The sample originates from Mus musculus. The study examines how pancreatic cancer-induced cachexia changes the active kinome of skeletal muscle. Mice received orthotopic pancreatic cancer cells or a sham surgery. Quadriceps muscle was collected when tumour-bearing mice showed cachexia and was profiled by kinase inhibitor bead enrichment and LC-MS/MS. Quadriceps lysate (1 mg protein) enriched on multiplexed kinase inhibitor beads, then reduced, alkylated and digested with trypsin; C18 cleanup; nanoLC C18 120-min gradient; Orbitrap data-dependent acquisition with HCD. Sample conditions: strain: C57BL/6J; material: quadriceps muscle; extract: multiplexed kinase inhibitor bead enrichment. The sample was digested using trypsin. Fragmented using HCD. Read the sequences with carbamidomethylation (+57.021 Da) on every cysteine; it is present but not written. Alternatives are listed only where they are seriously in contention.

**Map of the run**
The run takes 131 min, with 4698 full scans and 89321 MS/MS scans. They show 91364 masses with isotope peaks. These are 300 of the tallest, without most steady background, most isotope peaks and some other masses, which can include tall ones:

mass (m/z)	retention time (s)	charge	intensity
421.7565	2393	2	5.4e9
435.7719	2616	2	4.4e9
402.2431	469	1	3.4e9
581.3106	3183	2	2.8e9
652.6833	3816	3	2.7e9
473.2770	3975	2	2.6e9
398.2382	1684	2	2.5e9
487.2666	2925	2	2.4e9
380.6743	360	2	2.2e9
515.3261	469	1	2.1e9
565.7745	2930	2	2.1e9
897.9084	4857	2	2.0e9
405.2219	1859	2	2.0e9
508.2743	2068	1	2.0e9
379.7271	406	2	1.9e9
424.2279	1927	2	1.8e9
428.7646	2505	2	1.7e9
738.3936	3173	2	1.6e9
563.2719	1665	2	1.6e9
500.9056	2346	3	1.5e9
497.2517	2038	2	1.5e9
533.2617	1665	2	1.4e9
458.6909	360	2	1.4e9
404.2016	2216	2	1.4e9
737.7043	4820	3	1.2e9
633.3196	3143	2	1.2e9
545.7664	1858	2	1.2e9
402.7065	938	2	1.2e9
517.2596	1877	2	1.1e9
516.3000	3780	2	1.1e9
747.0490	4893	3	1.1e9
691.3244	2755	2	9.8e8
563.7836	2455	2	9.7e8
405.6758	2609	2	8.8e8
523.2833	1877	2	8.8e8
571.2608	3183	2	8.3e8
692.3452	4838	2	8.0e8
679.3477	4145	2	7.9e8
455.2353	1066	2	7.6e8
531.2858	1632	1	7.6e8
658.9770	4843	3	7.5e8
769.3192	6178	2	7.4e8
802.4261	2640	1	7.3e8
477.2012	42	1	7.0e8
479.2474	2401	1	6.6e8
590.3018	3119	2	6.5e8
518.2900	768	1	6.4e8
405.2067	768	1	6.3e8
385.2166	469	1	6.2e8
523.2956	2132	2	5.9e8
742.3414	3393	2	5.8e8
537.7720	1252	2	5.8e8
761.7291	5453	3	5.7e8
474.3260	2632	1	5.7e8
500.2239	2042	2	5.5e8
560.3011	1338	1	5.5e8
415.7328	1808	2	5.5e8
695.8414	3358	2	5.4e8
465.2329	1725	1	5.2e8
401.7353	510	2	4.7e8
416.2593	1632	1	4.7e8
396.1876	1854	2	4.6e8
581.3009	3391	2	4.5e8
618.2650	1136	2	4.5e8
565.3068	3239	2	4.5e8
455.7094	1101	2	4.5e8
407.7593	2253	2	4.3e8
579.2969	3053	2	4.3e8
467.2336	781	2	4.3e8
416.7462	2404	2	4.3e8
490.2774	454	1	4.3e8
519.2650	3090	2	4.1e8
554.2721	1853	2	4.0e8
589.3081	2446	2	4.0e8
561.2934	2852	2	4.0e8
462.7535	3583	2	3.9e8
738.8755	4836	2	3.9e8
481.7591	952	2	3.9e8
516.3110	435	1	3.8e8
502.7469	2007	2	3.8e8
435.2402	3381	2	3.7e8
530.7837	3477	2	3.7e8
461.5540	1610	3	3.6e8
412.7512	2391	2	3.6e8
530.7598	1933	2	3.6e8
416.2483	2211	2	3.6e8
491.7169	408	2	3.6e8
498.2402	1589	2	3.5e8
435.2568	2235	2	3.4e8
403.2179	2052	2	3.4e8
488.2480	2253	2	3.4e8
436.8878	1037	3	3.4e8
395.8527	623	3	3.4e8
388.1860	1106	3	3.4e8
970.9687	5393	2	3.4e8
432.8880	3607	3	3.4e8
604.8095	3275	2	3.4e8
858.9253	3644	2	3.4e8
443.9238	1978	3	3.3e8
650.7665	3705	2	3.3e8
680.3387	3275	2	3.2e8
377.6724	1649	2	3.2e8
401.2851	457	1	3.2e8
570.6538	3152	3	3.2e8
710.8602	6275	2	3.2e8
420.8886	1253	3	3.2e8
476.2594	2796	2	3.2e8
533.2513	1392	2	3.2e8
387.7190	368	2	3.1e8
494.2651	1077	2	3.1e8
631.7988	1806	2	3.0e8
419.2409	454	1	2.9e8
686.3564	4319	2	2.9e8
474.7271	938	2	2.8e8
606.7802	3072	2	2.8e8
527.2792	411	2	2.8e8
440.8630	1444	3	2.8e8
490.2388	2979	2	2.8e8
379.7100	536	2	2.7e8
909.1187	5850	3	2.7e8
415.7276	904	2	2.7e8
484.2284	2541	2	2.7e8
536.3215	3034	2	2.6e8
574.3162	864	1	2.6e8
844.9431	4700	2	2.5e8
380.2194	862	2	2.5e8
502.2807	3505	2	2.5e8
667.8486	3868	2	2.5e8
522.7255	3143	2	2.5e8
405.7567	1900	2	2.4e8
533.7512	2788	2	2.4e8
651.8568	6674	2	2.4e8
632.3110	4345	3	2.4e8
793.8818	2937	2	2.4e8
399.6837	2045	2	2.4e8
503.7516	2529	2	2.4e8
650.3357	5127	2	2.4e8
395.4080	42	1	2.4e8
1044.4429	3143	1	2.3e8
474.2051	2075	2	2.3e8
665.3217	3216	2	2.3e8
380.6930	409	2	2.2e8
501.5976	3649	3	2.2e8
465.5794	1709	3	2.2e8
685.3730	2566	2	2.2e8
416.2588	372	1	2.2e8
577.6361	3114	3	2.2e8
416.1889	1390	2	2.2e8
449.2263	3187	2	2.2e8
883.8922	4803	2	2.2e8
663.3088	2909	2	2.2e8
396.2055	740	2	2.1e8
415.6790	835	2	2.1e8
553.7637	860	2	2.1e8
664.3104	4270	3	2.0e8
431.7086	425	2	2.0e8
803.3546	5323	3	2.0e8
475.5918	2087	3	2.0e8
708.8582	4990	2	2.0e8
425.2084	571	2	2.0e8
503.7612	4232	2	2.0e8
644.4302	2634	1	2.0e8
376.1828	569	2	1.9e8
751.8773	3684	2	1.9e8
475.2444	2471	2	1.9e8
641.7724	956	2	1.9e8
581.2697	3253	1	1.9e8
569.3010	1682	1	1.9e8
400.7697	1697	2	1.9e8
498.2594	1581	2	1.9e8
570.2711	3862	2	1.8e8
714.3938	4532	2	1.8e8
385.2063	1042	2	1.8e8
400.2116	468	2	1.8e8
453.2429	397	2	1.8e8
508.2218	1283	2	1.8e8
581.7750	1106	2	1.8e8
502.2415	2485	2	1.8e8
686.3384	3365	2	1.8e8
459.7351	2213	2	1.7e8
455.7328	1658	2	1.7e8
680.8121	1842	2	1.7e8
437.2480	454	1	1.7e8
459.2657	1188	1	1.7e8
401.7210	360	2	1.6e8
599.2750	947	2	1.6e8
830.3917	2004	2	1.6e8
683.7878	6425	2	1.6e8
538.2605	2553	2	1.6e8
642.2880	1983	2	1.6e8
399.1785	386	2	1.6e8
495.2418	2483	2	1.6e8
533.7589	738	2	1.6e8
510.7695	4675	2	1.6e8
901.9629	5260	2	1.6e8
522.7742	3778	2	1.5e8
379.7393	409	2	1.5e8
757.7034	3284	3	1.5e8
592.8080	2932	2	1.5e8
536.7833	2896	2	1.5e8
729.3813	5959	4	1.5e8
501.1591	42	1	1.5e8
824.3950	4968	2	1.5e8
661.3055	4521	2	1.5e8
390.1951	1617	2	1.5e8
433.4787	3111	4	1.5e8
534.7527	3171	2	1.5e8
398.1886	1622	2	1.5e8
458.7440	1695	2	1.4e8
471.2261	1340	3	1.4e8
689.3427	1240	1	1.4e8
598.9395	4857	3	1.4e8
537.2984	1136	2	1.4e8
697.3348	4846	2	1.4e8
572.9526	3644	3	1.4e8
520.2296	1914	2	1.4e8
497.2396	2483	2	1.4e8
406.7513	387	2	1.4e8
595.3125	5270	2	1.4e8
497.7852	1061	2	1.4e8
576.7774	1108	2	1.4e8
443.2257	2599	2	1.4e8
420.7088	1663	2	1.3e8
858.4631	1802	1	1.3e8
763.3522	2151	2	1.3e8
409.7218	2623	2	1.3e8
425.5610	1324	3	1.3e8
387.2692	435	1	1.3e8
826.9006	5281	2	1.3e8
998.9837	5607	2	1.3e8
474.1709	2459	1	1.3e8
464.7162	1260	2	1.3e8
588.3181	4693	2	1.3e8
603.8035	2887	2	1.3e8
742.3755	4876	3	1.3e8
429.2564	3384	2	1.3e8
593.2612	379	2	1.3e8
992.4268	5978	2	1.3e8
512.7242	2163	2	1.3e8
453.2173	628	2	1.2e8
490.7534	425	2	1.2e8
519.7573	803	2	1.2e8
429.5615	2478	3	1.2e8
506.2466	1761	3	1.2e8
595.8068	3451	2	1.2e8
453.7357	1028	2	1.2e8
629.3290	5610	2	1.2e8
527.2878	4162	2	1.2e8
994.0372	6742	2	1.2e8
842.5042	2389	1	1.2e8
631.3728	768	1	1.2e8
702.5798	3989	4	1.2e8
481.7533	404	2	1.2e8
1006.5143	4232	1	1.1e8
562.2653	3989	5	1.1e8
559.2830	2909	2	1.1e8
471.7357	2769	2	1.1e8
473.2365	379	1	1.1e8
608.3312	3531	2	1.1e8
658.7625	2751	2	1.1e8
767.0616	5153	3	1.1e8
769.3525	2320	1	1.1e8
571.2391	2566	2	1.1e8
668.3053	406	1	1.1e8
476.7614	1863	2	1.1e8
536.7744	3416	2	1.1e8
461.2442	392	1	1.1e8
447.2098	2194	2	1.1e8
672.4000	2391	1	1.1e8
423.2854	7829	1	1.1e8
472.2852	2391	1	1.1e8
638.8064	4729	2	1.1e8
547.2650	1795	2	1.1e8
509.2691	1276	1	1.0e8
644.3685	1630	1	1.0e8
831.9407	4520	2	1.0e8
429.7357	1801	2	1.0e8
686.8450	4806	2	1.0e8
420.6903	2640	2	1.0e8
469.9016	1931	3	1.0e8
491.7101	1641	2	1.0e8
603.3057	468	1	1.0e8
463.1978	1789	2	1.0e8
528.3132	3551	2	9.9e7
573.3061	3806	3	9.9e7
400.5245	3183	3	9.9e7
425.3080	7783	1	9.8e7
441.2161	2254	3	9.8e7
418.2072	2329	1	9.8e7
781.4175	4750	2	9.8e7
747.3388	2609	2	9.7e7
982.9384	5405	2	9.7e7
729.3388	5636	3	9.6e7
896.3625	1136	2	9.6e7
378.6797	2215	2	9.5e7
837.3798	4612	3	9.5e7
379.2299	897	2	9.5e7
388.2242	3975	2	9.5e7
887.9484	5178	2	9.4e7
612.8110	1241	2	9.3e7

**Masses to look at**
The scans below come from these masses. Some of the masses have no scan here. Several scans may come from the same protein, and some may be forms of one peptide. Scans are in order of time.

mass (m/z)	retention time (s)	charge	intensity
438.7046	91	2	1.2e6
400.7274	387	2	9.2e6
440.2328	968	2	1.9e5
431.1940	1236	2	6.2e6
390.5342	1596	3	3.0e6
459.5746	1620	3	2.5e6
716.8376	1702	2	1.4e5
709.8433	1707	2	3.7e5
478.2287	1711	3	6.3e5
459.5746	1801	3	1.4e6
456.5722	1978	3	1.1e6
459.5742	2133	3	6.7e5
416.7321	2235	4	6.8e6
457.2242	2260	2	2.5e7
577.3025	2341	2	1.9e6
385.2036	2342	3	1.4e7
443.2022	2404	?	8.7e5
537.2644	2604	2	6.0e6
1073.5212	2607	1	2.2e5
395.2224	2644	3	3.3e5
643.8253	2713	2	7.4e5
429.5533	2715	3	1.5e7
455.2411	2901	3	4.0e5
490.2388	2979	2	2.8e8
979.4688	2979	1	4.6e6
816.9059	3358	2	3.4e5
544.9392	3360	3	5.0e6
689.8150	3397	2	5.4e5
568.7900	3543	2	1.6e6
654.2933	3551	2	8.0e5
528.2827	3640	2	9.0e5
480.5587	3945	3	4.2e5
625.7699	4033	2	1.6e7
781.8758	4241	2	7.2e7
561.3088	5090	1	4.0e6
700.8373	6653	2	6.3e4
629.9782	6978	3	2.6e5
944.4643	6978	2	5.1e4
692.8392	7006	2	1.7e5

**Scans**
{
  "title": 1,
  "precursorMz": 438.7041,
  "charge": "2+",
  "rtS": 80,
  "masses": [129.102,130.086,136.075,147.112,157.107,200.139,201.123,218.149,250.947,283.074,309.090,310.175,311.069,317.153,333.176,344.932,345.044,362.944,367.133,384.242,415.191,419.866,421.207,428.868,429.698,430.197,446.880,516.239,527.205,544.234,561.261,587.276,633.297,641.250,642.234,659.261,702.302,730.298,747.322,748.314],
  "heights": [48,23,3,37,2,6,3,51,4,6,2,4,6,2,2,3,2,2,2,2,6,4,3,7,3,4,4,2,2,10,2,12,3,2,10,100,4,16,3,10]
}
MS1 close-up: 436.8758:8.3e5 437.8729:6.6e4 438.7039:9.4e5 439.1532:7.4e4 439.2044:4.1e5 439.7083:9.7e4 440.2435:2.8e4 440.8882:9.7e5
Ions assigned:
mz,ion
147.11,y1
218.15,y2
333.18,y3
415.19,b3
544.23,b4
659.26,b5
730.30,b6
129.10,y1-H2O
130.09,y1-NH3
200.14,y2-H2O
201.12,y2-NH3
527.21,b4-NH3
641.25,b5-H2O
642.23,b5-NH3
516.24,a4
702.30,a6
429.70,p-H2O²⁺
430.20,p-H2O²⁺ iso1
Leading candidate: REEEDAK 99%
From: Troponin T, fast skeletal muscle (Tnnt3, Q9QZ47)

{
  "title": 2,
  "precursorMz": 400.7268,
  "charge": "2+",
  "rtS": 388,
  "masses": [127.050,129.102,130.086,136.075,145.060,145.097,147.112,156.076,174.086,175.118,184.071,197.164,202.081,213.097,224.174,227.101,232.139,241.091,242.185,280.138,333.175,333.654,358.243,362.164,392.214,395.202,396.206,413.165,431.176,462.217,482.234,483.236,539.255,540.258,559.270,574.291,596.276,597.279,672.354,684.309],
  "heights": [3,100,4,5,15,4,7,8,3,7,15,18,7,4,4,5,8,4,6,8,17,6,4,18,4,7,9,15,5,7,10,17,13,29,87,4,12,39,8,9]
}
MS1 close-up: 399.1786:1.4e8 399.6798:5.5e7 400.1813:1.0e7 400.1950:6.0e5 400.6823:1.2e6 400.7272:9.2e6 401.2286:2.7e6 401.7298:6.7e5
Ions assigned:
mz,ion
147.11,y1
333.18,y3
462.22,y4
559.27,y5
280.14,y5²⁺
672.35,y6
242.19,b2
129.10,y1-H2O
130.09,y1-NH3
224.17,b2-H2O
392.21,p-NH3²⁺
413.17,int PEGE
Leading candidate: KIPEGEK 99%
From: Troponin T, fast skeletal muscle (Tnnt3, Q9QZ47)

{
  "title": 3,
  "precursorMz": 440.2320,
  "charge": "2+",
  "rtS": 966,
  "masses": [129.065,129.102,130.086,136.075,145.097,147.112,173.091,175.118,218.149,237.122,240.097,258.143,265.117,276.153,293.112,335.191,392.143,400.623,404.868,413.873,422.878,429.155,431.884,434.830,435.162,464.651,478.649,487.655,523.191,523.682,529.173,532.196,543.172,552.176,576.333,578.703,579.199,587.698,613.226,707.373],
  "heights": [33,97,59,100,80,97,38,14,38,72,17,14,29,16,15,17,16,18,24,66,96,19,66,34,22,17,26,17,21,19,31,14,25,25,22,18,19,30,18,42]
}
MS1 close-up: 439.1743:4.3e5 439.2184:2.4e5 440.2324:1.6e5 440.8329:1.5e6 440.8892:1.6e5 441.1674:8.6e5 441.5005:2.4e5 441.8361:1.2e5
Ions assigned:
mz,ion
147.11,y1
335.19,y3
576.33,y5
707.37,y6
173.09,b2
129.10,y1-H2O
130.09,y1-NH3
145.10,a2
Leading candidate: TAMIQTSK 95%

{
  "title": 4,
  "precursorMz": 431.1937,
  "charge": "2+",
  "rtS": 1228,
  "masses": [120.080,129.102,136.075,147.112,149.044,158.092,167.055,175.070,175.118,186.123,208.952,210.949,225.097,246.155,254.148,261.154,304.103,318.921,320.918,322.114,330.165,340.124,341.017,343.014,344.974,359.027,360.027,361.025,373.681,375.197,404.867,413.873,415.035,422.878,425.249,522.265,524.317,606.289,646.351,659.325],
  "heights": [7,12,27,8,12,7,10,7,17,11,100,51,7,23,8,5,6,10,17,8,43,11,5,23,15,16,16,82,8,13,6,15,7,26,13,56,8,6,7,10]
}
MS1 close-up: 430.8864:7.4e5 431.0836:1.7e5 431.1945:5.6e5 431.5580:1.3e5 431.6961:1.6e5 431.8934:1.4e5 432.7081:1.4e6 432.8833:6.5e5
Ions assigned:
mz,ion
175.12,y1
246.16,y2
375.20,y3
522.27,y4
659.33,y5
330.17,y5²⁺
373.68,y6²⁺
340.12,b3
158.09,y1-NH3
322.11,b3-H2O
175.07,a2
120.08,F immonium
Leading candidate: DSHFEAR 99%
From: Troponin T, fast skeletal muscle (Tnnt3, Q9QZ47)

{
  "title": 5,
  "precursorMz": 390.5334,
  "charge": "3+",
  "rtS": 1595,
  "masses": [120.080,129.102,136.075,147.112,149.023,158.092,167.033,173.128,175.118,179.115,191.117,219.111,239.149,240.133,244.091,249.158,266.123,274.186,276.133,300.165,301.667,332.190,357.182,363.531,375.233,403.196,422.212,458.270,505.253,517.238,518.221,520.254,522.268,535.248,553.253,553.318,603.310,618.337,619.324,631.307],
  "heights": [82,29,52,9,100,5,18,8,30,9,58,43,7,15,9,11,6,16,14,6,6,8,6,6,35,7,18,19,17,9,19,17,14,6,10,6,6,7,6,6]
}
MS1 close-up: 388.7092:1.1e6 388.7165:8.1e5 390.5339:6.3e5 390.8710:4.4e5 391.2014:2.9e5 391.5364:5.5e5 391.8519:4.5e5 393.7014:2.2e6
Ions assigned:
mz,ion
175.12,y1
274.19,y2
375.23,y3
522.27,y4
535.25,b4
158.09,y1-NH3
179.12,y3-H2O²⁺
458.27,y4-CH4SO
239.15,b2-H2O
240.13,b2-NH3
120.08,b2-H2O²⁺
403.20,b3-NH3
517.24,b4-H2O
518.22,b4-NH3
631.31,b5-NH3
136.08,Y immonium
Leading candidate: QKYDIM(+15.99)TVR 99%
From: a variant or close relative of Troponin T, fast skeletal muscle (Tnnt3, Q9QZ47)

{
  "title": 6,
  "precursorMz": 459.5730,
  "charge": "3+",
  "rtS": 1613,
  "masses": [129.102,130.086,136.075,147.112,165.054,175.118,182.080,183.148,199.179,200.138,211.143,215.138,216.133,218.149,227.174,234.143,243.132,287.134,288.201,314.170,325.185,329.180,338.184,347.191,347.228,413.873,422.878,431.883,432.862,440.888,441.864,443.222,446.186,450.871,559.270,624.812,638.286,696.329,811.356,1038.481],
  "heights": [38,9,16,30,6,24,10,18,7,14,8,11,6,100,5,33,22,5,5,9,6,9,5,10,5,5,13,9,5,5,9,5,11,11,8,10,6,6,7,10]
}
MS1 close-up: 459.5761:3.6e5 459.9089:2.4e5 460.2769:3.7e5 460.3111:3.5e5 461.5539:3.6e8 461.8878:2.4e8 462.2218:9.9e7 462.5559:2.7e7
Ions assigned:
mz,ion
147.11,y1
446.19,y4
559.27,y5
696.33,y6
811.36,y7
1038.48,y9
624.81,y11²⁺
129.10,y1-H2O
130.09,y1-NH3
Leading candidate: KPLNIDHLSD(-18.01)DK 40%; or KPLNIDHLSDD(-18.01)K 40%; or KPLNIDHLS(-18.01)DDK 10%
The site of the modification is ambiguous.
From: Troponin T, fast skeletal muscle (Tnnt3, Q9QZ47)

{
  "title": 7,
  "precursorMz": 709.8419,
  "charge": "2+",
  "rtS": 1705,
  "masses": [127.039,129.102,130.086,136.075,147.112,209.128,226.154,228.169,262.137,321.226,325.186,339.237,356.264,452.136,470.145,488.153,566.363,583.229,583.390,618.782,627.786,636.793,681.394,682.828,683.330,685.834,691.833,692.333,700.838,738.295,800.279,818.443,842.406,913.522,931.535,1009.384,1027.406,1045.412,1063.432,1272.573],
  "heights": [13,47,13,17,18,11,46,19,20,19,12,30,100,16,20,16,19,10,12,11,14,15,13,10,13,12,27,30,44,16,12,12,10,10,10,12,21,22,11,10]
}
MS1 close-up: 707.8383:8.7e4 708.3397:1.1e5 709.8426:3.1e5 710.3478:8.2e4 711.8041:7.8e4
Ions assigned:
mz,ion
147.11,y1
262.14,y2
488.15,y4
738.30,y6
226.15,b2
339.24,b3
566.36,b5
681.39,b6
818.44,b7
931.54,b8
1272.57,b11
636.79,b11²⁺
129.10,y1-H2O
130.09,y1-NH3
470.15,y4-H2O
583.23,y5-H2O
1063.43,y9-NH3
209.13,b2-NH3
321.23,b3-H2O
913.52,b8-H2O
627.79,b11-H2O²⁺
700.84,p-H2O²⁺
325.19,int PLN
Leading candidate: KPLNIDHLSDDK + an aluminium ion in place of three protons (+23.958 Da) (site open) 80%; or PKLNIDHLSDDK and an aluminium ion in place of three protons (+23.958 Da), position not fixed by the fragments 10%
The order of two neighbouring residues is in doubt.
From: Troponin T, fast skeletal muscle (Tnnt3, Q9QZ47), if the peptide is right

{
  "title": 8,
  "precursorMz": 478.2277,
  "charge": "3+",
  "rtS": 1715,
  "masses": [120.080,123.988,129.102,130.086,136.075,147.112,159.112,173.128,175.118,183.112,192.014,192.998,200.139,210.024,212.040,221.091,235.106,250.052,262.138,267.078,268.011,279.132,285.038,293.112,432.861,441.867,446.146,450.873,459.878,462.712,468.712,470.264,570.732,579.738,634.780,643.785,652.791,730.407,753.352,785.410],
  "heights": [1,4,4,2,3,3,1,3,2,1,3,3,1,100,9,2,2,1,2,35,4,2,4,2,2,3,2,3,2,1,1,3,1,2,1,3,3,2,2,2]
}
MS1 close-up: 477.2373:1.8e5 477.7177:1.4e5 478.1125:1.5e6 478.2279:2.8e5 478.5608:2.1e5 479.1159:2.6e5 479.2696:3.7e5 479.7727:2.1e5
Ions assigned:
mz,ion
147.11,y1
262.14,y2
652.79,y11²⁺
643.79,b11²⁺
129.10,y1-H2O
130.09,y1-NH3
634.78,b11-H2O²⁺
Leading candidate: KPLNIDHLSDDK, carrying a calcium ion in place of two protons (+37.947 Da) at an undetermined site 25%; or anything else 75%
From: Troponin T, fast skeletal muscle (Tnnt3, Q9QZ47), if the peptide is right

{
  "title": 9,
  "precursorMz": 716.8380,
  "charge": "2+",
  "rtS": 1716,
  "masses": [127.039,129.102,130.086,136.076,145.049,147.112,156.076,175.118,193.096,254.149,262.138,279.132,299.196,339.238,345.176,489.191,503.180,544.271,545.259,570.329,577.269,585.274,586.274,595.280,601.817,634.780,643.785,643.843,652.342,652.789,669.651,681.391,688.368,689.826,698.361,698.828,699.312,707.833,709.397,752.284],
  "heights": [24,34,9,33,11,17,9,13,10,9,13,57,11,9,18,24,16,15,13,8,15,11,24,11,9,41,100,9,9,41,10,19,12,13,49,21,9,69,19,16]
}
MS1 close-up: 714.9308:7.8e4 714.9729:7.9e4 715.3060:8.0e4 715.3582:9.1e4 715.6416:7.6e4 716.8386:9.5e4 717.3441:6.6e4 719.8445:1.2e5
Ions assigned:
mz,ion
147.11,y1
262.14,y2
752.28,y6
652.79,y11²⁺
339.24,b3
681.39,b6
586.27,b10²⁺
643.79,b11²⁺
129.10,y1-H2O
130.09,y1-NH3
577.27,b10-H2O²⁺
634.78,b11-H2O²⁺
707.83,p-H2O²⁺
Leading candidate: KPLNIDHLSDDK plus a calcium ion in place of two protons (+37.947 Da), site not determined 40%; or anything else 60%
From: Troponin T, fast skeletal muscle (Tnnt3, Q9QZ47), if the peptide is right

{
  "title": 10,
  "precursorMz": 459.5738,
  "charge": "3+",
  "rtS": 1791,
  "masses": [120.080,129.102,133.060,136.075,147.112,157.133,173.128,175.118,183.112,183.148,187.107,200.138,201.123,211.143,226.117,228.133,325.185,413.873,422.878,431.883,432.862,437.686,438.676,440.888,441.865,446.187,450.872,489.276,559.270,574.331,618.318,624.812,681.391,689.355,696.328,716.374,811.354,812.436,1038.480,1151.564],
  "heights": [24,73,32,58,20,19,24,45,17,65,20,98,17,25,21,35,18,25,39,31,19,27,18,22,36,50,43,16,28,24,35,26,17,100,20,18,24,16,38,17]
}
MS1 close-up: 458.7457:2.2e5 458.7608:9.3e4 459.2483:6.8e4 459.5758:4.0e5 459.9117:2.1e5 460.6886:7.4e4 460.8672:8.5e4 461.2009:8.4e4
Ions assigned:
mz,ion
147.11,y1
446.19,y4
559.27,y5
696.33,y6
811.35,y7
1038.48,y9
1151.56,y10
624.81,y11²⁺
681.39,b6
129.10,y1-H2O
226.12,y2-H2O
Leading candidate: KPLNIDHLSDD(-18.01)K 75%; or KPLNIDHLSD(-18.01)DK 10%; or anything else 15%
The site of the modification is ambiguous.
From: Troponin T, fast skeletal muscle (Tnnt3, Q9QZ47)

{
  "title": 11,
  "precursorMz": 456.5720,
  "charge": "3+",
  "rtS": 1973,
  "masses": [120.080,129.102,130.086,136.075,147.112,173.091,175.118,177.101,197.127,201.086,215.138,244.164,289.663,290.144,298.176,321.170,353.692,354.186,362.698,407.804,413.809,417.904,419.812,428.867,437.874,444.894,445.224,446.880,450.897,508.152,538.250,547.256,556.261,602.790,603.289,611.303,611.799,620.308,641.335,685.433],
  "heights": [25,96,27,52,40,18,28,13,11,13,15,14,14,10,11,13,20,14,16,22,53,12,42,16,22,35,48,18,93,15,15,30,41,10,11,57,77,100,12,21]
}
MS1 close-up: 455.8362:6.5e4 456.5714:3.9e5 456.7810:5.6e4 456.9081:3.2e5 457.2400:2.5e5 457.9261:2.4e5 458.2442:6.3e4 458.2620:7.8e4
Ions assigned: no ion series assigned
Leading candidate: no reliable match

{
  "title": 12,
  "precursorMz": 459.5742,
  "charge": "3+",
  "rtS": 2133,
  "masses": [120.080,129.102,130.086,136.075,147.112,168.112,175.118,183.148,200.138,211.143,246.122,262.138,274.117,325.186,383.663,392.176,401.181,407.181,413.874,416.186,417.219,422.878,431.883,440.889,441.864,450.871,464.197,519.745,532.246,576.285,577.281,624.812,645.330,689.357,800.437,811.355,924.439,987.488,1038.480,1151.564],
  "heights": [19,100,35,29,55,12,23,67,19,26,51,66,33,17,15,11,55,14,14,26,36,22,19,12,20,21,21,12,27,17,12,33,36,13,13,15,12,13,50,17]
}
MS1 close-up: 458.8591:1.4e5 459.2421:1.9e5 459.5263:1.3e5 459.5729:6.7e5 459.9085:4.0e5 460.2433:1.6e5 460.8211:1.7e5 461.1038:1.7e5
Ions assigned:
mz,ion
147.11,y1
262.14,y2
464.20,y4
577.28,y5
811.36,y7
924.44,y8
1038.48,y9
519.75,y9²⁺
1151.56,y10
576.29,y10²⁺
624.81,y11²⁺
800.44,b7
129.10,y1-H2O
130.09,y1-NH3
325.19,int PLN
Leading candidate: KPLNID(-18.01)HLSDDK 85%; or anything else 15%
From: Troponin T, fast skeletal muscle (Tnnt3, Q9QZ47)

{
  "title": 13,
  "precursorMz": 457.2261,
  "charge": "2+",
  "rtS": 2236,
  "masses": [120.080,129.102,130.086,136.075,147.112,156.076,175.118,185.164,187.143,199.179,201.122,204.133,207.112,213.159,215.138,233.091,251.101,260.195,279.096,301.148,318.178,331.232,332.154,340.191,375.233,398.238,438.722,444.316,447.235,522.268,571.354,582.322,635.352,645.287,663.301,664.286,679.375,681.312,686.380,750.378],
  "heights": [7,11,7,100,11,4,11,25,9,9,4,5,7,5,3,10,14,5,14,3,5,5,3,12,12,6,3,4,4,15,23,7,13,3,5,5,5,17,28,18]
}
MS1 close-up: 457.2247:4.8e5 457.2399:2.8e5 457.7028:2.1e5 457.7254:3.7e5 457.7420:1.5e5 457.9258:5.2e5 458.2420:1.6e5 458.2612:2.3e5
Compared with scan 5, this peptide measures about 256.14 Da lighter. Recurring here: that scan's y1, y3 and y4.
Ions assigned:
mz,ion
175.12,y1
375.23,y3
522.27,y4
635.35,y5
318.18,y5²⁺
750.38,y6
279.10,b2
571.35,y5-CH4SO
686.38,y6-CH4SO
251.10,a2
201.12,int TV
136.08,Y immonium
Leading candidate: YDIM(+15.99)TVR 99%
From: a variant or close relative of Troponin T, fast skeletal muscle (Tnnt3, Q9QZ47)

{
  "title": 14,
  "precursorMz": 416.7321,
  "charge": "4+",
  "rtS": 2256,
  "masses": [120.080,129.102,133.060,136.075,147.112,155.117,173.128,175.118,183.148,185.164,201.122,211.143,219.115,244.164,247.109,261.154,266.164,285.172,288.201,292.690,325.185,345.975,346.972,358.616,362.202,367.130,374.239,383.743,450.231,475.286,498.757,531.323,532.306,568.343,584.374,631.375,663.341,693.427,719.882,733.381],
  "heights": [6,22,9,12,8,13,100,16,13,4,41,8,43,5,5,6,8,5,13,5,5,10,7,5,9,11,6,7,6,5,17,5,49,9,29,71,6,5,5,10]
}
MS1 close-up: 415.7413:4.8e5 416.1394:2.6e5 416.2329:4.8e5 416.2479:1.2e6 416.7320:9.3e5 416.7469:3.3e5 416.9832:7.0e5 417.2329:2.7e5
Ions assigned:
mz,ion
175.12,y1
288.20,y2
531.32,y4
266.16,y4²⁺
733.38,y6
663.34,y11²⁺
719.88,y12²⁺
Leading candidate: KPLNIDHLSDDKLR 90%
From: Troponin T, fast skeletal muscle (Tnnt3, Q9QZ47)
Looks chimeric with: SLVGLGGTK (2+, m/z 416.25): y1 147.11, b2 201.12, y4 362.20, y5 475.29, y6 532.31, y7 631.38

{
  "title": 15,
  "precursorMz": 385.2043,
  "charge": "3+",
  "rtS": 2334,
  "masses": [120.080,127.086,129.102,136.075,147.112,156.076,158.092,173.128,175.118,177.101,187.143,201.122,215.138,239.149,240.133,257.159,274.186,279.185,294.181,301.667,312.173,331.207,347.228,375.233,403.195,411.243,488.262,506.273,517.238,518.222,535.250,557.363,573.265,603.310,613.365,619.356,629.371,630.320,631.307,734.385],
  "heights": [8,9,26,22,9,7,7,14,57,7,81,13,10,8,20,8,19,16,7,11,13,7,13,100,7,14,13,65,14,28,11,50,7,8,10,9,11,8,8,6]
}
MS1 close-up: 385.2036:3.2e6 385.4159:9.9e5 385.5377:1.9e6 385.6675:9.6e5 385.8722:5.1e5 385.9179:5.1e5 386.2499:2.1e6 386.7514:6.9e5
Compared with scan 5, the neutral mass is about 15.99 Da lighter. The peaks in common include that scan's b4, y1, y2 and y3. Moved by the same mass: that scan's y4 to 506.27.
Ions assigned:
mz,ion
175.12,y1
274.19,y2
375.23,y3
506.27,y4
619.36,y5
734.39,y6
257.16,b2
535.25,b4
158.09,y1-NH3
488.26,y4-H2O
301.67,y5-NH3²⁺
239.15,b2-H2O
240.13,b2-NH3
120.08,b2-H2O²⁺
403.20,b3-NH3
517.24,b4-H2O
518.22,b4-NH3
630.32,b5-H2O
631.31,b5-NH3
173.13,int TV-CO
201.12,int TV
136.08,Y immonium
Leading candidate: QKYDIMTVR 99%
From: a variant or close relative of Troponin T, fast skeletal muscle (Tnnt3, Q9QZ47)

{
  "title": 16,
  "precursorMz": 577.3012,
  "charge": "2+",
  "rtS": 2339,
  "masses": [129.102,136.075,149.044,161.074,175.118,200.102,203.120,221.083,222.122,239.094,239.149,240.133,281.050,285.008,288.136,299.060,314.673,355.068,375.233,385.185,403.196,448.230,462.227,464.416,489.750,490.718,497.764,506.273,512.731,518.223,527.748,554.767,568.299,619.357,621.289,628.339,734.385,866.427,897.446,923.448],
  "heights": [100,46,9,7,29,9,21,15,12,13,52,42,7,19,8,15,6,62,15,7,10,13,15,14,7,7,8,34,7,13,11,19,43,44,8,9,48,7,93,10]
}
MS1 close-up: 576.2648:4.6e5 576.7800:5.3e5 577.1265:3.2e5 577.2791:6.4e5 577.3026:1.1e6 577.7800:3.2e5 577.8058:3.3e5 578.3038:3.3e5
The same neutral mass as scan 15, in a different charge state and at about the same time. Recurring here: that scan's y1, y3, y4, y5 and y6.
Ions assigned:
mz,ion
175.12,y1
375.23,y3
506.27,y4
619.36,y5
734.39,y6
897.45,y7
239.15,b2-H2O
240.13,b2-NH3
403.20,b3-NH3
518.22,b4-NH3
568.30,p-H2O²⁺
136.08,Y immonium
Leading candidate: QKYDIMTVR 99%
From: a variant or close relative of Troponin T, fast skeletal muscle (Tnnt3, Q9QZ47)

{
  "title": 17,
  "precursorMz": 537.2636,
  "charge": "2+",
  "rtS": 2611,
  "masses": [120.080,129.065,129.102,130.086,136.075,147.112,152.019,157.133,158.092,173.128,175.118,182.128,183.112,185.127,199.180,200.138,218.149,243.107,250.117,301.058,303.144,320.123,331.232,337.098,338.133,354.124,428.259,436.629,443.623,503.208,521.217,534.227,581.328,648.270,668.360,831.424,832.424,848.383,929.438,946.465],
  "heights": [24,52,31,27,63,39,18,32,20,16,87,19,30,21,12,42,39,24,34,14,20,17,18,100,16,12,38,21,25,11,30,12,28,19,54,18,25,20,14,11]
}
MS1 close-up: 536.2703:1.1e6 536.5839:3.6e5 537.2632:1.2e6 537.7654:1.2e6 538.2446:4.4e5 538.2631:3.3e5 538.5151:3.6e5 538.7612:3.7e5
Ions assigned:
mz,ion
147.11,y1
218.15,y2
331.23,y3
581.33,y5
668.36,y6
831.42,y7
129.07,b2
243.11,b3
129.10,y1-H2O
130.09,y1-NH3
200.14,y2-H2O
320.12,int YSS-H2O
338.13,int YSS
136.08,Y immonium
Leading candidate: GANYSSYLAK 99%
From: Troponin T, fast skeletal muscle (Tnnt3, Q9QZ47)

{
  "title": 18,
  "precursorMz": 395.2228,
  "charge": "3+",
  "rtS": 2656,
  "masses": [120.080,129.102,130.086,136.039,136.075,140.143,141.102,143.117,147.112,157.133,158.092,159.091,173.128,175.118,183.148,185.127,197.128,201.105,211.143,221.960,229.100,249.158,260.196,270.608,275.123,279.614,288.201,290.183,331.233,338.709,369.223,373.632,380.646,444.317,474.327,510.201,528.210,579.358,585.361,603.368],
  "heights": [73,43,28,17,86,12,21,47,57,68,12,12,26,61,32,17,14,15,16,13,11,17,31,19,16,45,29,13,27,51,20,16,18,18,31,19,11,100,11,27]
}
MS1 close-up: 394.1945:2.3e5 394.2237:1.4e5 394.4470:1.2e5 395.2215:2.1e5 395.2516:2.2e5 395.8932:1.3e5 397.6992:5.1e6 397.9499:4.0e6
Ions assigned:
mz,ion
147.11,y1
260.20,y2
331.23,y3
444.32,y4
129.10,y1-H2O
130.09,y1-NH3
Leading candidate: KEEE(-18.01)ELIALK 10%; or KE(-18.01)EEELIALK 10%; or KEE(-18.01)EELIALK 10%; or KEEEE(-18.01)LIALK 10%; or anything else 60%
The site of the modification is ambiguous.
From: Troponin T, fast skeletal muscle (Tnnt3, Q9QZ47) (or a close relative), if the peptide is right

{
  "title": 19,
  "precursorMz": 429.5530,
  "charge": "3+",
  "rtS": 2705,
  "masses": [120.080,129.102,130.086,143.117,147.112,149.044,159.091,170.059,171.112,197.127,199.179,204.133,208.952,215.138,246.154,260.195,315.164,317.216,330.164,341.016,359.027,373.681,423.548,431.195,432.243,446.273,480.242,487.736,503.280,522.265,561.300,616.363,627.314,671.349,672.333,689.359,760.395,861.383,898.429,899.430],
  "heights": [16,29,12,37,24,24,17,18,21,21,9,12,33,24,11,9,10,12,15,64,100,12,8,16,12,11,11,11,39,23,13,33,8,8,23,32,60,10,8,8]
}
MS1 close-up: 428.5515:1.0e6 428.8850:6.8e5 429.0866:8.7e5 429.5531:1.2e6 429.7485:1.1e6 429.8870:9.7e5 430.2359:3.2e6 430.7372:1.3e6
Relative to scan 4, this peptide measures about 425.26 Da heavier. Shared peaks include scan 4's y2, y4, y5²⁺ and y6²⁺.
Ions assigned:
mz,ion
246.15,y2
522.27,y4
330.16,y5²⁺
373.68,y6²⁺
861.38,y7
431.20,y7²⁺
487.74,y8²⁺
423.55,p-H2O³⁺
120.08,F immonium
Leading candidate: QALIDSHFEAR 90%
From: Troponin T, fast skeletal muscle (Tnnt3, Q9QZ47)

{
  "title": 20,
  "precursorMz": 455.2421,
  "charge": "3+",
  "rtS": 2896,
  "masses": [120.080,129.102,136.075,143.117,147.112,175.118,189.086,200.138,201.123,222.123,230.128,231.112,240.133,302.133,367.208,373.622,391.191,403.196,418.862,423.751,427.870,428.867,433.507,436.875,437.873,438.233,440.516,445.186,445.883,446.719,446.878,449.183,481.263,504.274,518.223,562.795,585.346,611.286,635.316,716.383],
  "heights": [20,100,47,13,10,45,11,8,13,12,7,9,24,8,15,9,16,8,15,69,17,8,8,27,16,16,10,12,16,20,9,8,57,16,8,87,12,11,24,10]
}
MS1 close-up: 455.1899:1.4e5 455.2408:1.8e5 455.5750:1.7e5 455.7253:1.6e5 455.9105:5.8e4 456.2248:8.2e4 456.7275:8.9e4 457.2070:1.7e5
Ions assigned:
mz,ion
175.12,y1
367.21,y6²⁺
423.75,y7²⁺
481.26,y8²⁺
562.80,y9²⁺
240.13,b2
403.20,b3
518.22,b4
585.35,y5-NH3
716.38,y6-NH3
222.12,b2-H2O
201.12,int TV
136.08,Y immonium
Leading candidate: (-17.03)-QKYDIMTVRAR 99%
From: a variant or close relative of Troponin T, fast skeletal muscle (Tnnt3, Q9QZ47)

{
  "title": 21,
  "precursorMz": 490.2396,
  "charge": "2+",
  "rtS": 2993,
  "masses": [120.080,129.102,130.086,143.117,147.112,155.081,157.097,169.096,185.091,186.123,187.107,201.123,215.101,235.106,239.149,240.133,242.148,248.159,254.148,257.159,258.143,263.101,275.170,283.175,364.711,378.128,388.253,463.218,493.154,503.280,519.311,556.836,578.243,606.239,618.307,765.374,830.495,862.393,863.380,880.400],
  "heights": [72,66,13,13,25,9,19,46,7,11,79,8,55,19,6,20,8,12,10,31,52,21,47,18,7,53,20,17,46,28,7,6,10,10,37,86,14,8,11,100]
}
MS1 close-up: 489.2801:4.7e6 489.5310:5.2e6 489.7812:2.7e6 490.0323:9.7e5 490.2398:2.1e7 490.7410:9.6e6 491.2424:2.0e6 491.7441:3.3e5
Ions assigned:
mz,ion
147.11,y1
275.17,y2
388.25,y3
503.28,y4
618.31,y5
765.37,y6
880.40,y7
215.10,b2
129.10,y1-H2O
130.09,y1-NH3
257.16,y2-H2O
258.14,y2-NH3
862.39,y7-H2O
863.38,y7-NH3
187.11,a2
235.11,int DF-CO
242.15,int IQ
263.10,int DF
378.13,int DFD
493.15,int DFDD
120.08,F immonium
Leading candidate: VDFDDIQK 99%
From: Troponin T, fast skeletal muscle (Tnnt3, Q9QZ47)

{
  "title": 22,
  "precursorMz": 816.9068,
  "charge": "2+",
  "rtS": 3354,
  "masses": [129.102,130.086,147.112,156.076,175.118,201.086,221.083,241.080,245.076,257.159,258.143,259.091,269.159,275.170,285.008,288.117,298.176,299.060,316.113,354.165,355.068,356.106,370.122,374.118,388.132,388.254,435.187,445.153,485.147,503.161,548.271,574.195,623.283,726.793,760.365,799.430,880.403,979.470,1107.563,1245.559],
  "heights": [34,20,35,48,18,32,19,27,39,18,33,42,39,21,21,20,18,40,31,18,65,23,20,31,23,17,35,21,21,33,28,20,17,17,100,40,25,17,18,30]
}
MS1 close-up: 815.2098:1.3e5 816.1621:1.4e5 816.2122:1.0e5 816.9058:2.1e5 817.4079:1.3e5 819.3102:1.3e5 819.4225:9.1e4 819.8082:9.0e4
Compared with scan 21, the neutral mass is about 653.33 Da heavier. Recurring here: scan 21's y1, y2, y3 and y7.
Ions assigned:
mz,ion
147.11,y1
275.17,y2
388.25,y3
880.40,y7
979.47,y8
1107.56,y9
760.37,y13²⁺
1245.56,b11
623.28,b11²⁺
129.10,y1-H2O
130.09,y1-NH3
257.16,y2-H2O
258.14,y2-NH3
316.11,int EGE
Leading candidate: IPEGEKVDFDDIQK 99%
From: Troponin T, fast skeletal muscle (Tnnt3, Q9QZ47)

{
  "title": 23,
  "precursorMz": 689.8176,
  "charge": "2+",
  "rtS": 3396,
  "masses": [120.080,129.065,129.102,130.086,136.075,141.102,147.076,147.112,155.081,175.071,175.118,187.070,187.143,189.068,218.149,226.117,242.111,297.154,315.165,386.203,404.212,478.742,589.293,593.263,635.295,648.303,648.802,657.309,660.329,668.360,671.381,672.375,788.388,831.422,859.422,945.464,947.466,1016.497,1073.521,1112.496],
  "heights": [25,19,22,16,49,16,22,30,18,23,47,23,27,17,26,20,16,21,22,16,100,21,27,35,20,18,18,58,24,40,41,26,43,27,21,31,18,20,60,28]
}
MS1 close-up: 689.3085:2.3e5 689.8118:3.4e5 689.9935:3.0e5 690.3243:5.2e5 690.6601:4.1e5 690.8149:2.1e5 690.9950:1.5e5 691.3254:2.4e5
Compared with scan 17, this peptide measures about 305.11 Da heavier. Recurring here: that scan's y1, y2, y6 and y7.
Ions assigned:
mz,ion
147.11,y1
218.15,y2
668.36,y6
831.42,y7
945.46,y8
1016.50,y9
1073.52,y10
175.07,b2
129.10,y1-H2O
130.09,y1-NH3
147.08,a2
136.08,Y immonium
Leading candidate: SSMGANYSSYLAK 99%
From: Troponin T, fast skeletal muscle (Tnnt3, Q9QZ47)

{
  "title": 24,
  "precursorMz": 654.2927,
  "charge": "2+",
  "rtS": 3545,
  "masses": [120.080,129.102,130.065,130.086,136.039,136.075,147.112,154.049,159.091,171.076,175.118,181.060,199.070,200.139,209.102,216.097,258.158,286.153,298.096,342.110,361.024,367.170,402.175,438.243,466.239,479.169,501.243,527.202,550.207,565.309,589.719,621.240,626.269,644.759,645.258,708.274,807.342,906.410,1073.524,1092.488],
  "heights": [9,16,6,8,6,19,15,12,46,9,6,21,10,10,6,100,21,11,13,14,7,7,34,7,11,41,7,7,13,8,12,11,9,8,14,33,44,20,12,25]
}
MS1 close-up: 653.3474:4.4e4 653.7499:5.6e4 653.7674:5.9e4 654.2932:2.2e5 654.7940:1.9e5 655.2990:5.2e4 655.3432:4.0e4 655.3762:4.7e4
Ions assigned:
mz,ion
147.11,y1
1073.52,y10
129.10,y1-H2O
130.09,y1-NH3
200.14,y2-H2O
171.08,b2-CH4SO
136.08,Y immonium
Leading candidate: SM(+15.99)GANYSSYLAK 50%; or anything else 50%
From: Troponin T, fast skeletal muscle (Tnnt3, Q9QZ47), if the peptide is right

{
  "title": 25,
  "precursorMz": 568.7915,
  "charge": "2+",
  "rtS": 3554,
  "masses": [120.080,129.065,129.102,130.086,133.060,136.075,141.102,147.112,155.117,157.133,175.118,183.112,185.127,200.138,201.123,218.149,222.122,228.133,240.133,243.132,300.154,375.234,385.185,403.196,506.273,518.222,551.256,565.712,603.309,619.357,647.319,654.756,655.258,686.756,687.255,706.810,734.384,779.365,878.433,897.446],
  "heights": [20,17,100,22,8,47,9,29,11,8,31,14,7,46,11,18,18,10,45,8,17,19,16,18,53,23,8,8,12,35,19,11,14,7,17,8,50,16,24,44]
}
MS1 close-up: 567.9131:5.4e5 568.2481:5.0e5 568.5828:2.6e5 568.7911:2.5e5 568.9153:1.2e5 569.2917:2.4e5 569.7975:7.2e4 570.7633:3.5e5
Against scan 16, this peptide measures about 17.02 Da lighter. Recurring here: that scan's y1, y3, y4, y5, y6 and y7.
Ions assigned:
mz,ion
175.12,y1
375.23,y3
506.27,y4
619.36,y5
734.38,y6
897.45,y7
240.13,b2
403.20,b3
518.22,b4
222.12,b2-H2O
385.19,b3-H2O
183.11,int TV-H2O
201.12,int TV
136.08,Y immonium
Leading candidate: (-17.03)-QKYDIMTVR 99%
From: a variant or close relative of Troponin T, fast skeletal muscle (Tnnt3, Q9QZ47)

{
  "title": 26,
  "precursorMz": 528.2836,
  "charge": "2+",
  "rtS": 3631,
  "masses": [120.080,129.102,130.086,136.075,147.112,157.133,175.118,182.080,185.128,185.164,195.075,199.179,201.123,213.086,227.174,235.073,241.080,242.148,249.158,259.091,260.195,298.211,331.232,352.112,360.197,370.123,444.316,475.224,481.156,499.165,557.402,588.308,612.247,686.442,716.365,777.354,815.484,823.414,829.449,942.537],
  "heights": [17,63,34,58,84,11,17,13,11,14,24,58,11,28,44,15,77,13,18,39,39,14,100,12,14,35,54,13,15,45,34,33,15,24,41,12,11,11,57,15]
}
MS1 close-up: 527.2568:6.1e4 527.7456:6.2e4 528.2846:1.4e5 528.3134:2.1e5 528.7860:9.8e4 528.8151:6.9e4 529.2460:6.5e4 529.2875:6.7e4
Ions assigned:
mz,ion
147.11,y1
260.20,y2
331.23,y3
444.32,y4
557.40,y5
686.44,y6
259.09,b2
370.12,b3
499.17,b4
612.25,b5
129.10,y1-H2O
130.09,y1-NH3
241.08,b2-H2O
352.11,b3-H2O
481.16,b4-H2O
157.13,int IA-CO
185.13,int IA
199.18,int LI-CO
227.17,int LI
298.21,int LIA
Leading candidate: EEE(-18.01)ELIALK 45%; or EE(-18.01)EELIALK 20%; or E(-18.01)EEELIALK 20%
The site of the modification is ambiguous.
From: Troponin T, fast skeletal muscle (Tnnt3, Q9QZ47) (or a close relative)

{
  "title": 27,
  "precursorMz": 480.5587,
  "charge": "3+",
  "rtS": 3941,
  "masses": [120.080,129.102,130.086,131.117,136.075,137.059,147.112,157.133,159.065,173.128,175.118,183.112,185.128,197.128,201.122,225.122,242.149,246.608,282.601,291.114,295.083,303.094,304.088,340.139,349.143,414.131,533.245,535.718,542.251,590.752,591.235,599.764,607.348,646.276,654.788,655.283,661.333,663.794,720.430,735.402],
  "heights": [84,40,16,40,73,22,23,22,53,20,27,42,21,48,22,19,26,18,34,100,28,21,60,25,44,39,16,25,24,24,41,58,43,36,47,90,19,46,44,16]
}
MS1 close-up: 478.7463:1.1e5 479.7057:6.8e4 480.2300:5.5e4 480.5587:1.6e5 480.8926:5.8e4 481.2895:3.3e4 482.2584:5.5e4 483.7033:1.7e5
Ions assigned:
mz,ion
147.11,y1
542.25,y9²⁺
599.76,y10²⁺
663.79,y11²⁺
242.15,b2
129.10,y1-H2O
130.09,y1-NH3
533.25,y9-H2O²⁺
654.79,y11-H2O²⁺
655.28,y11-NH3²⁺
225.12,b2-NH3
Leading candidate: LQDLEEALQQSK with a calcium ion in place of two protons (+37.947 Da) (unlocalised) 40%; or anything else 60%

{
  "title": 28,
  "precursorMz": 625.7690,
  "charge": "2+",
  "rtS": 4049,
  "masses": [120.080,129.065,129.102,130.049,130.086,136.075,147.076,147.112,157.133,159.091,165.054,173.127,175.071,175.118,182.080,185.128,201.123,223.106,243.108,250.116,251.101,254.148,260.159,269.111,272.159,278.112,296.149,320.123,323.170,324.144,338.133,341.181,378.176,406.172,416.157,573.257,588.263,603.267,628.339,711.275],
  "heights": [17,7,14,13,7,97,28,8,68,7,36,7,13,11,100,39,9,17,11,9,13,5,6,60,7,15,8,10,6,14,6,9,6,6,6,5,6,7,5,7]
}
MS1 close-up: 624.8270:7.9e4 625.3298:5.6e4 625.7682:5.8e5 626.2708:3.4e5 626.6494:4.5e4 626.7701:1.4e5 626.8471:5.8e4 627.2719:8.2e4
Ions assigned:
mz,ion
182.08,y1
269.11,y2
185.13,b2
272.16,b3
251.10,y2-H2O
338.13,y3-H2O
254.15,b3-H2O
341.18,b4-H2O
157.13,a2
129.07,int GA
147.08,int SS-CO
173.13,int LS-CO
175.07,int SS
201.12,int LS
243.11,int GAN
250.12,int NY-CO
278.11,int NY
406.17,int GANY
136.08,Y immonium
Leading candidate: ALSSMGANYSSY 65%; or anything else 35%
From: Troponin T, fast skeletal muscle (Tnnt3, Q9QZ47), if the peptide is right

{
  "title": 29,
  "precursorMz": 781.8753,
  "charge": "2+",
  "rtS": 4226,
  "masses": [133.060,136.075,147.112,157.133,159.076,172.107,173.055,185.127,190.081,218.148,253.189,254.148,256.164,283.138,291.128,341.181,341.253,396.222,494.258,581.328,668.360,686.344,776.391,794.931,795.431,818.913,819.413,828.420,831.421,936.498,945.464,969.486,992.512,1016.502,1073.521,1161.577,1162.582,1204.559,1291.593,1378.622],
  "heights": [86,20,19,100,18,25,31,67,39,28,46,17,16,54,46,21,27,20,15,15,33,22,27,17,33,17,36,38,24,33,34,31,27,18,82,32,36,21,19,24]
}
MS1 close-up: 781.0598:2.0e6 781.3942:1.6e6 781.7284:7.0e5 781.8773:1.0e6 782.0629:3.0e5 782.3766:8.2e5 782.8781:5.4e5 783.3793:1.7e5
Against scan 23, the neutral mass is about 184.12 Da heavier. Recurring here: that scan's y1, y2, y6, y7, y8, y9 and y10.
Ions assigned:
mz,ion
147.11,y1
218.15,y2
581.33,y5
668.36,y6
831.42,y7
945.46,y8
1016.50,y9
1073.52,y10
1204.56,y11
1291.59,y12
1378.62,y13
185.13,b2
254.15,b3-H2O
341.18,b4-H2O
157.13,a2
136.08,Y immonium
Leading candidate: ALSSMGANYSSYLAK 99%
From: Troponin T, fast skeletal muscle (Tnnt3, Q9QZ47)

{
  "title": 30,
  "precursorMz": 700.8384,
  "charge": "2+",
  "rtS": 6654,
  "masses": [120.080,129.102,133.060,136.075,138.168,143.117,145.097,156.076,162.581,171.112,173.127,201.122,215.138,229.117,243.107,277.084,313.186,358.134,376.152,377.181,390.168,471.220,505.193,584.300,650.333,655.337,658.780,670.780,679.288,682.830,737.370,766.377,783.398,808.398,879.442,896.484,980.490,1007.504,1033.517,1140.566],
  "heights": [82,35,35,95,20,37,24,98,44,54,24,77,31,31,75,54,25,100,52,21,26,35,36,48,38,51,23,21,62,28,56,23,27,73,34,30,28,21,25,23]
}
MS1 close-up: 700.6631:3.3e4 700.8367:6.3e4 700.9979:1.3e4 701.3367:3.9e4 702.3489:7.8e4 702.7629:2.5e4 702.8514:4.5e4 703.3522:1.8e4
Ions assigned:
mz,ion
156.08,y1
243.11,y2
358.13,y3
471.22,y4
584.30,y5
655.34,y6
783.40,y7
896.48,y8
229.12,b2
376.15,b3
505.19,b4
1007.50,y9-H2O
201.12,a2
277.08,int M(+15.99)E
313.19,int LQA
390.17,int LM(+15.99)E
Leading candidate: DLM(+15.99)ELQALIDSH 99%
From: Troponin T, fast skeletal muscle (Tnnt3, Q9QZ47)

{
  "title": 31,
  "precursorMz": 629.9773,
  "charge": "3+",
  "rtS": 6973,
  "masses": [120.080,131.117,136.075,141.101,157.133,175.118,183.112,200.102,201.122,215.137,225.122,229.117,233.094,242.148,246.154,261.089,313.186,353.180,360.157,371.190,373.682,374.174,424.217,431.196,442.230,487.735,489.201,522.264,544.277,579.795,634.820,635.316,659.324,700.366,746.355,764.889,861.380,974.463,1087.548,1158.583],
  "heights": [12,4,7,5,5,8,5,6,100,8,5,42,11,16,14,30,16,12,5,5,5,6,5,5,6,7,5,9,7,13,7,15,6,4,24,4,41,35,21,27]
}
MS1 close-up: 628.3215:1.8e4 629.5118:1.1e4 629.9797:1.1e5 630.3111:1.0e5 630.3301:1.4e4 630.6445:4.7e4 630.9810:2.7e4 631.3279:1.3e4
Against scan 19, the neutral mass is about 601.27 Da heavier. The peaks in common include that scan's y2, y4, y6²⁺, y7, y7²⁺ and y8²⁺.
Ions assigned:
mz,ion
175.12,y1
246.15,y2
522.26,y4
659.32,y5
746.36,y6
373.68,y6²⁺
861.38,y7
431.20,y7²⁺
974.46,y8
487.74,y8²⁺
1087.55,y9
544.28,y9²⁺
1158.58,y10
579.80,y10²⁺
700.37,y12²⁺
764.89,y13²⁺
229.12,b2
360.16,b3
489.20,b4
634.82,y11-H2O²⁺
635.32,y11-NH3²⁺
201.12,a2
200.10,int QA
233.09,int ME-CO
242.15,int LQ
261.09,int ME
313.19,int LQA
353.18,int ELQ-H2O
371.19,int ELQ
374.17,int LME
442.23,int ELQA
120.08,F immonium
Leading candidate: DLMELQALIDSHFEAR 99%
From: Troponin T, fast skeletal muscle (Tnnt3, Q9QZ47)

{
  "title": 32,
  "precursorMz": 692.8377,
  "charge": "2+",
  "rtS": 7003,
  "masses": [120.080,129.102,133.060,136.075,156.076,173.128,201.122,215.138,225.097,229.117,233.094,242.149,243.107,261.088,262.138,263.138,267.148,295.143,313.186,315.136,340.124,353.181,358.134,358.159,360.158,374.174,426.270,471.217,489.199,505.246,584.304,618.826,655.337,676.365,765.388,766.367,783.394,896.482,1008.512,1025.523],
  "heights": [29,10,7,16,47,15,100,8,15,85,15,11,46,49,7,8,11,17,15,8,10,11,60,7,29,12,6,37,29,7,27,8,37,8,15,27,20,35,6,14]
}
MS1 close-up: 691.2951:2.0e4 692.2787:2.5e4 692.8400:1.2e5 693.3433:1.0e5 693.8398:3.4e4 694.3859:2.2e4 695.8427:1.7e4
Relative to scan 30, the neutral mass is about 16.00 Da lighter. The peaks in common include that scan's y1, y2, y3, y4, y5, y6, y7 and y8. Moved by the same mass: scan 30's b3 to 360.16, b4 to 489.20.
Ions assigned:
mz,ion
156.08,y1
243.11,y2
358.13,y3
471.22,y4
584.30,y5
655.34,y6
783.39,y7
896.48,y8
1025.52,y9
229.12,b2
360.16,b3
489.20,b4
225.10,y2-H2O
340.12,y3-H2O
765.39,y7-H2O
766.37,y7-NH3
201.12,a2
233.09,int ME-CO
242.15,int LQ
261.09,int ME
313.19,int LQA
374.17,int LME
426.27,int LQAL
Leading candidate: DLMELQALIDSH 99%
From: Troponin T, fast skeletal muscle (Tnnt3, Q9QZ47)

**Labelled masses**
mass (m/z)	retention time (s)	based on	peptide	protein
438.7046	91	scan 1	REEEDAK	Tnnt3
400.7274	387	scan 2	KIPEGEK	Tnnt3
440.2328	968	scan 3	TAMIQTSK	-
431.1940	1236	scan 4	DSHFEAR	Tnnt3
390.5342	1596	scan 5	QKYDIM(+15.99)TVR	a variant or close relative of Tnnt3
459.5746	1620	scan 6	KPLNIDHLSD(-18.01)DK (site uncertain)	Tnnt3
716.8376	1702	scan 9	KPLNIDHLSDDK, carrying a calcium ion in place of two protons (+37.947 Da) at an undetermined site (only a guess)	Tnnt3, if the peptide is right
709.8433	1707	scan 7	KPLNIDHLSDDK with an aluminium ion in place of three protons (+23.958 Da); the site is not settled (uncertain)	Tnnt3, if the peptide is right
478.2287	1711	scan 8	KPLNIDHLSDDK with a calcium ion in place of two protons (+37.947 Da) (unlocalised) (only a guess)	Tnnt3, if the peptide is right
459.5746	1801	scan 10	KPLNIDHLSDD(-18.01)K (site uncertain)	Tnnt3
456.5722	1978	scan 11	no label	-
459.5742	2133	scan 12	KPLNID(-18.01)HLSDDK	Tnnt3
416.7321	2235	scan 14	KPLNIDHLSDDKLR	Tnnt3
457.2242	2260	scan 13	YDIM(+15.99)TVR	a variant or close relative of Tnnt3
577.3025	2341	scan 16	QKYDIMTVR	a variant or close relative of Tnnt3
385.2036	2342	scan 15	QKYDIMTVR	a variant or close relative of Tnnt3
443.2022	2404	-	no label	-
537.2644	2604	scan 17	GANYSSYLAK	Tnnt3
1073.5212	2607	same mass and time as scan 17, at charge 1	GANYSSYLAK	Tnnt3
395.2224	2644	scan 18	KEEE(-18.01)ELIALK (only a guess)	Tnnt3 (or a close relative), if the peptide is right
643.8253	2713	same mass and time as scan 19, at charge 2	QALIDSHFEAR	Tnnt3
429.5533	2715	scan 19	QALIDSHFEAR	Tnnt3
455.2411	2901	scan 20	(-17.03)-QKYDIMTVRAR	a variant or close relative of Tnnt3
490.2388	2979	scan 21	VDFDDIQK	Tnnt3
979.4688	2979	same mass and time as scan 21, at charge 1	VDFDDIQK	Tnnt3
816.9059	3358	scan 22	IPEGEKVDFDDIQK	Tnnt3
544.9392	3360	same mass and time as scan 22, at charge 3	IPEGEKVDFDDIQK	Tnnt3
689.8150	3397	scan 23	SSMGANYSSYLAK	Tnnt3
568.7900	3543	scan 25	(-17.03)-QKYDIMTVR	a variant or close relative of Tnnt3
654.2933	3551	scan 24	SM(+15.99)GANYSSYLAK (uncertain)	Tnnt3, if the peptide is right
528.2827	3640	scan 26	EEE(-18.01)ELIALK (site uncertain)	Tnnt3 (or a close relative)
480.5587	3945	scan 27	LQDLEEALQQSK with a calcium ion in place of two protons (+37.947 Da) (unlocalised) (only a guess)	-
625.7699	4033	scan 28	ALSSMGANYSSY (uncertain)	Tnnt3, if the peptide is right
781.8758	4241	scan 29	ALSSMGANYSSYLAK	Tnnt3
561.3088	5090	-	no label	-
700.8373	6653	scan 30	DLM(+15.99)ELQALIDSH	Tnnt3
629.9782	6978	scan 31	DLMELQALIDSHFEAR	Tnnt3
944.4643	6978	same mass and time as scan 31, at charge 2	DLMELQALIDSHFEAR	Tnnt3
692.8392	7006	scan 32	DLMELQALIDSH	Tnnt3

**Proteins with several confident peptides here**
- Scans 1, 2, 4, 5, 6, 10, 12, 13, 14, 15, 16, 17, 19, 20, 21, 22, 23, 25, 26, 29, 30, 31 and 32: 17 peptides of Troponin T, fast skeletal muscle (Tnnt3, Q9QZ47) or of its close relatives. Scans 7, 8, 9, 18, 24 and 28 may belong here too.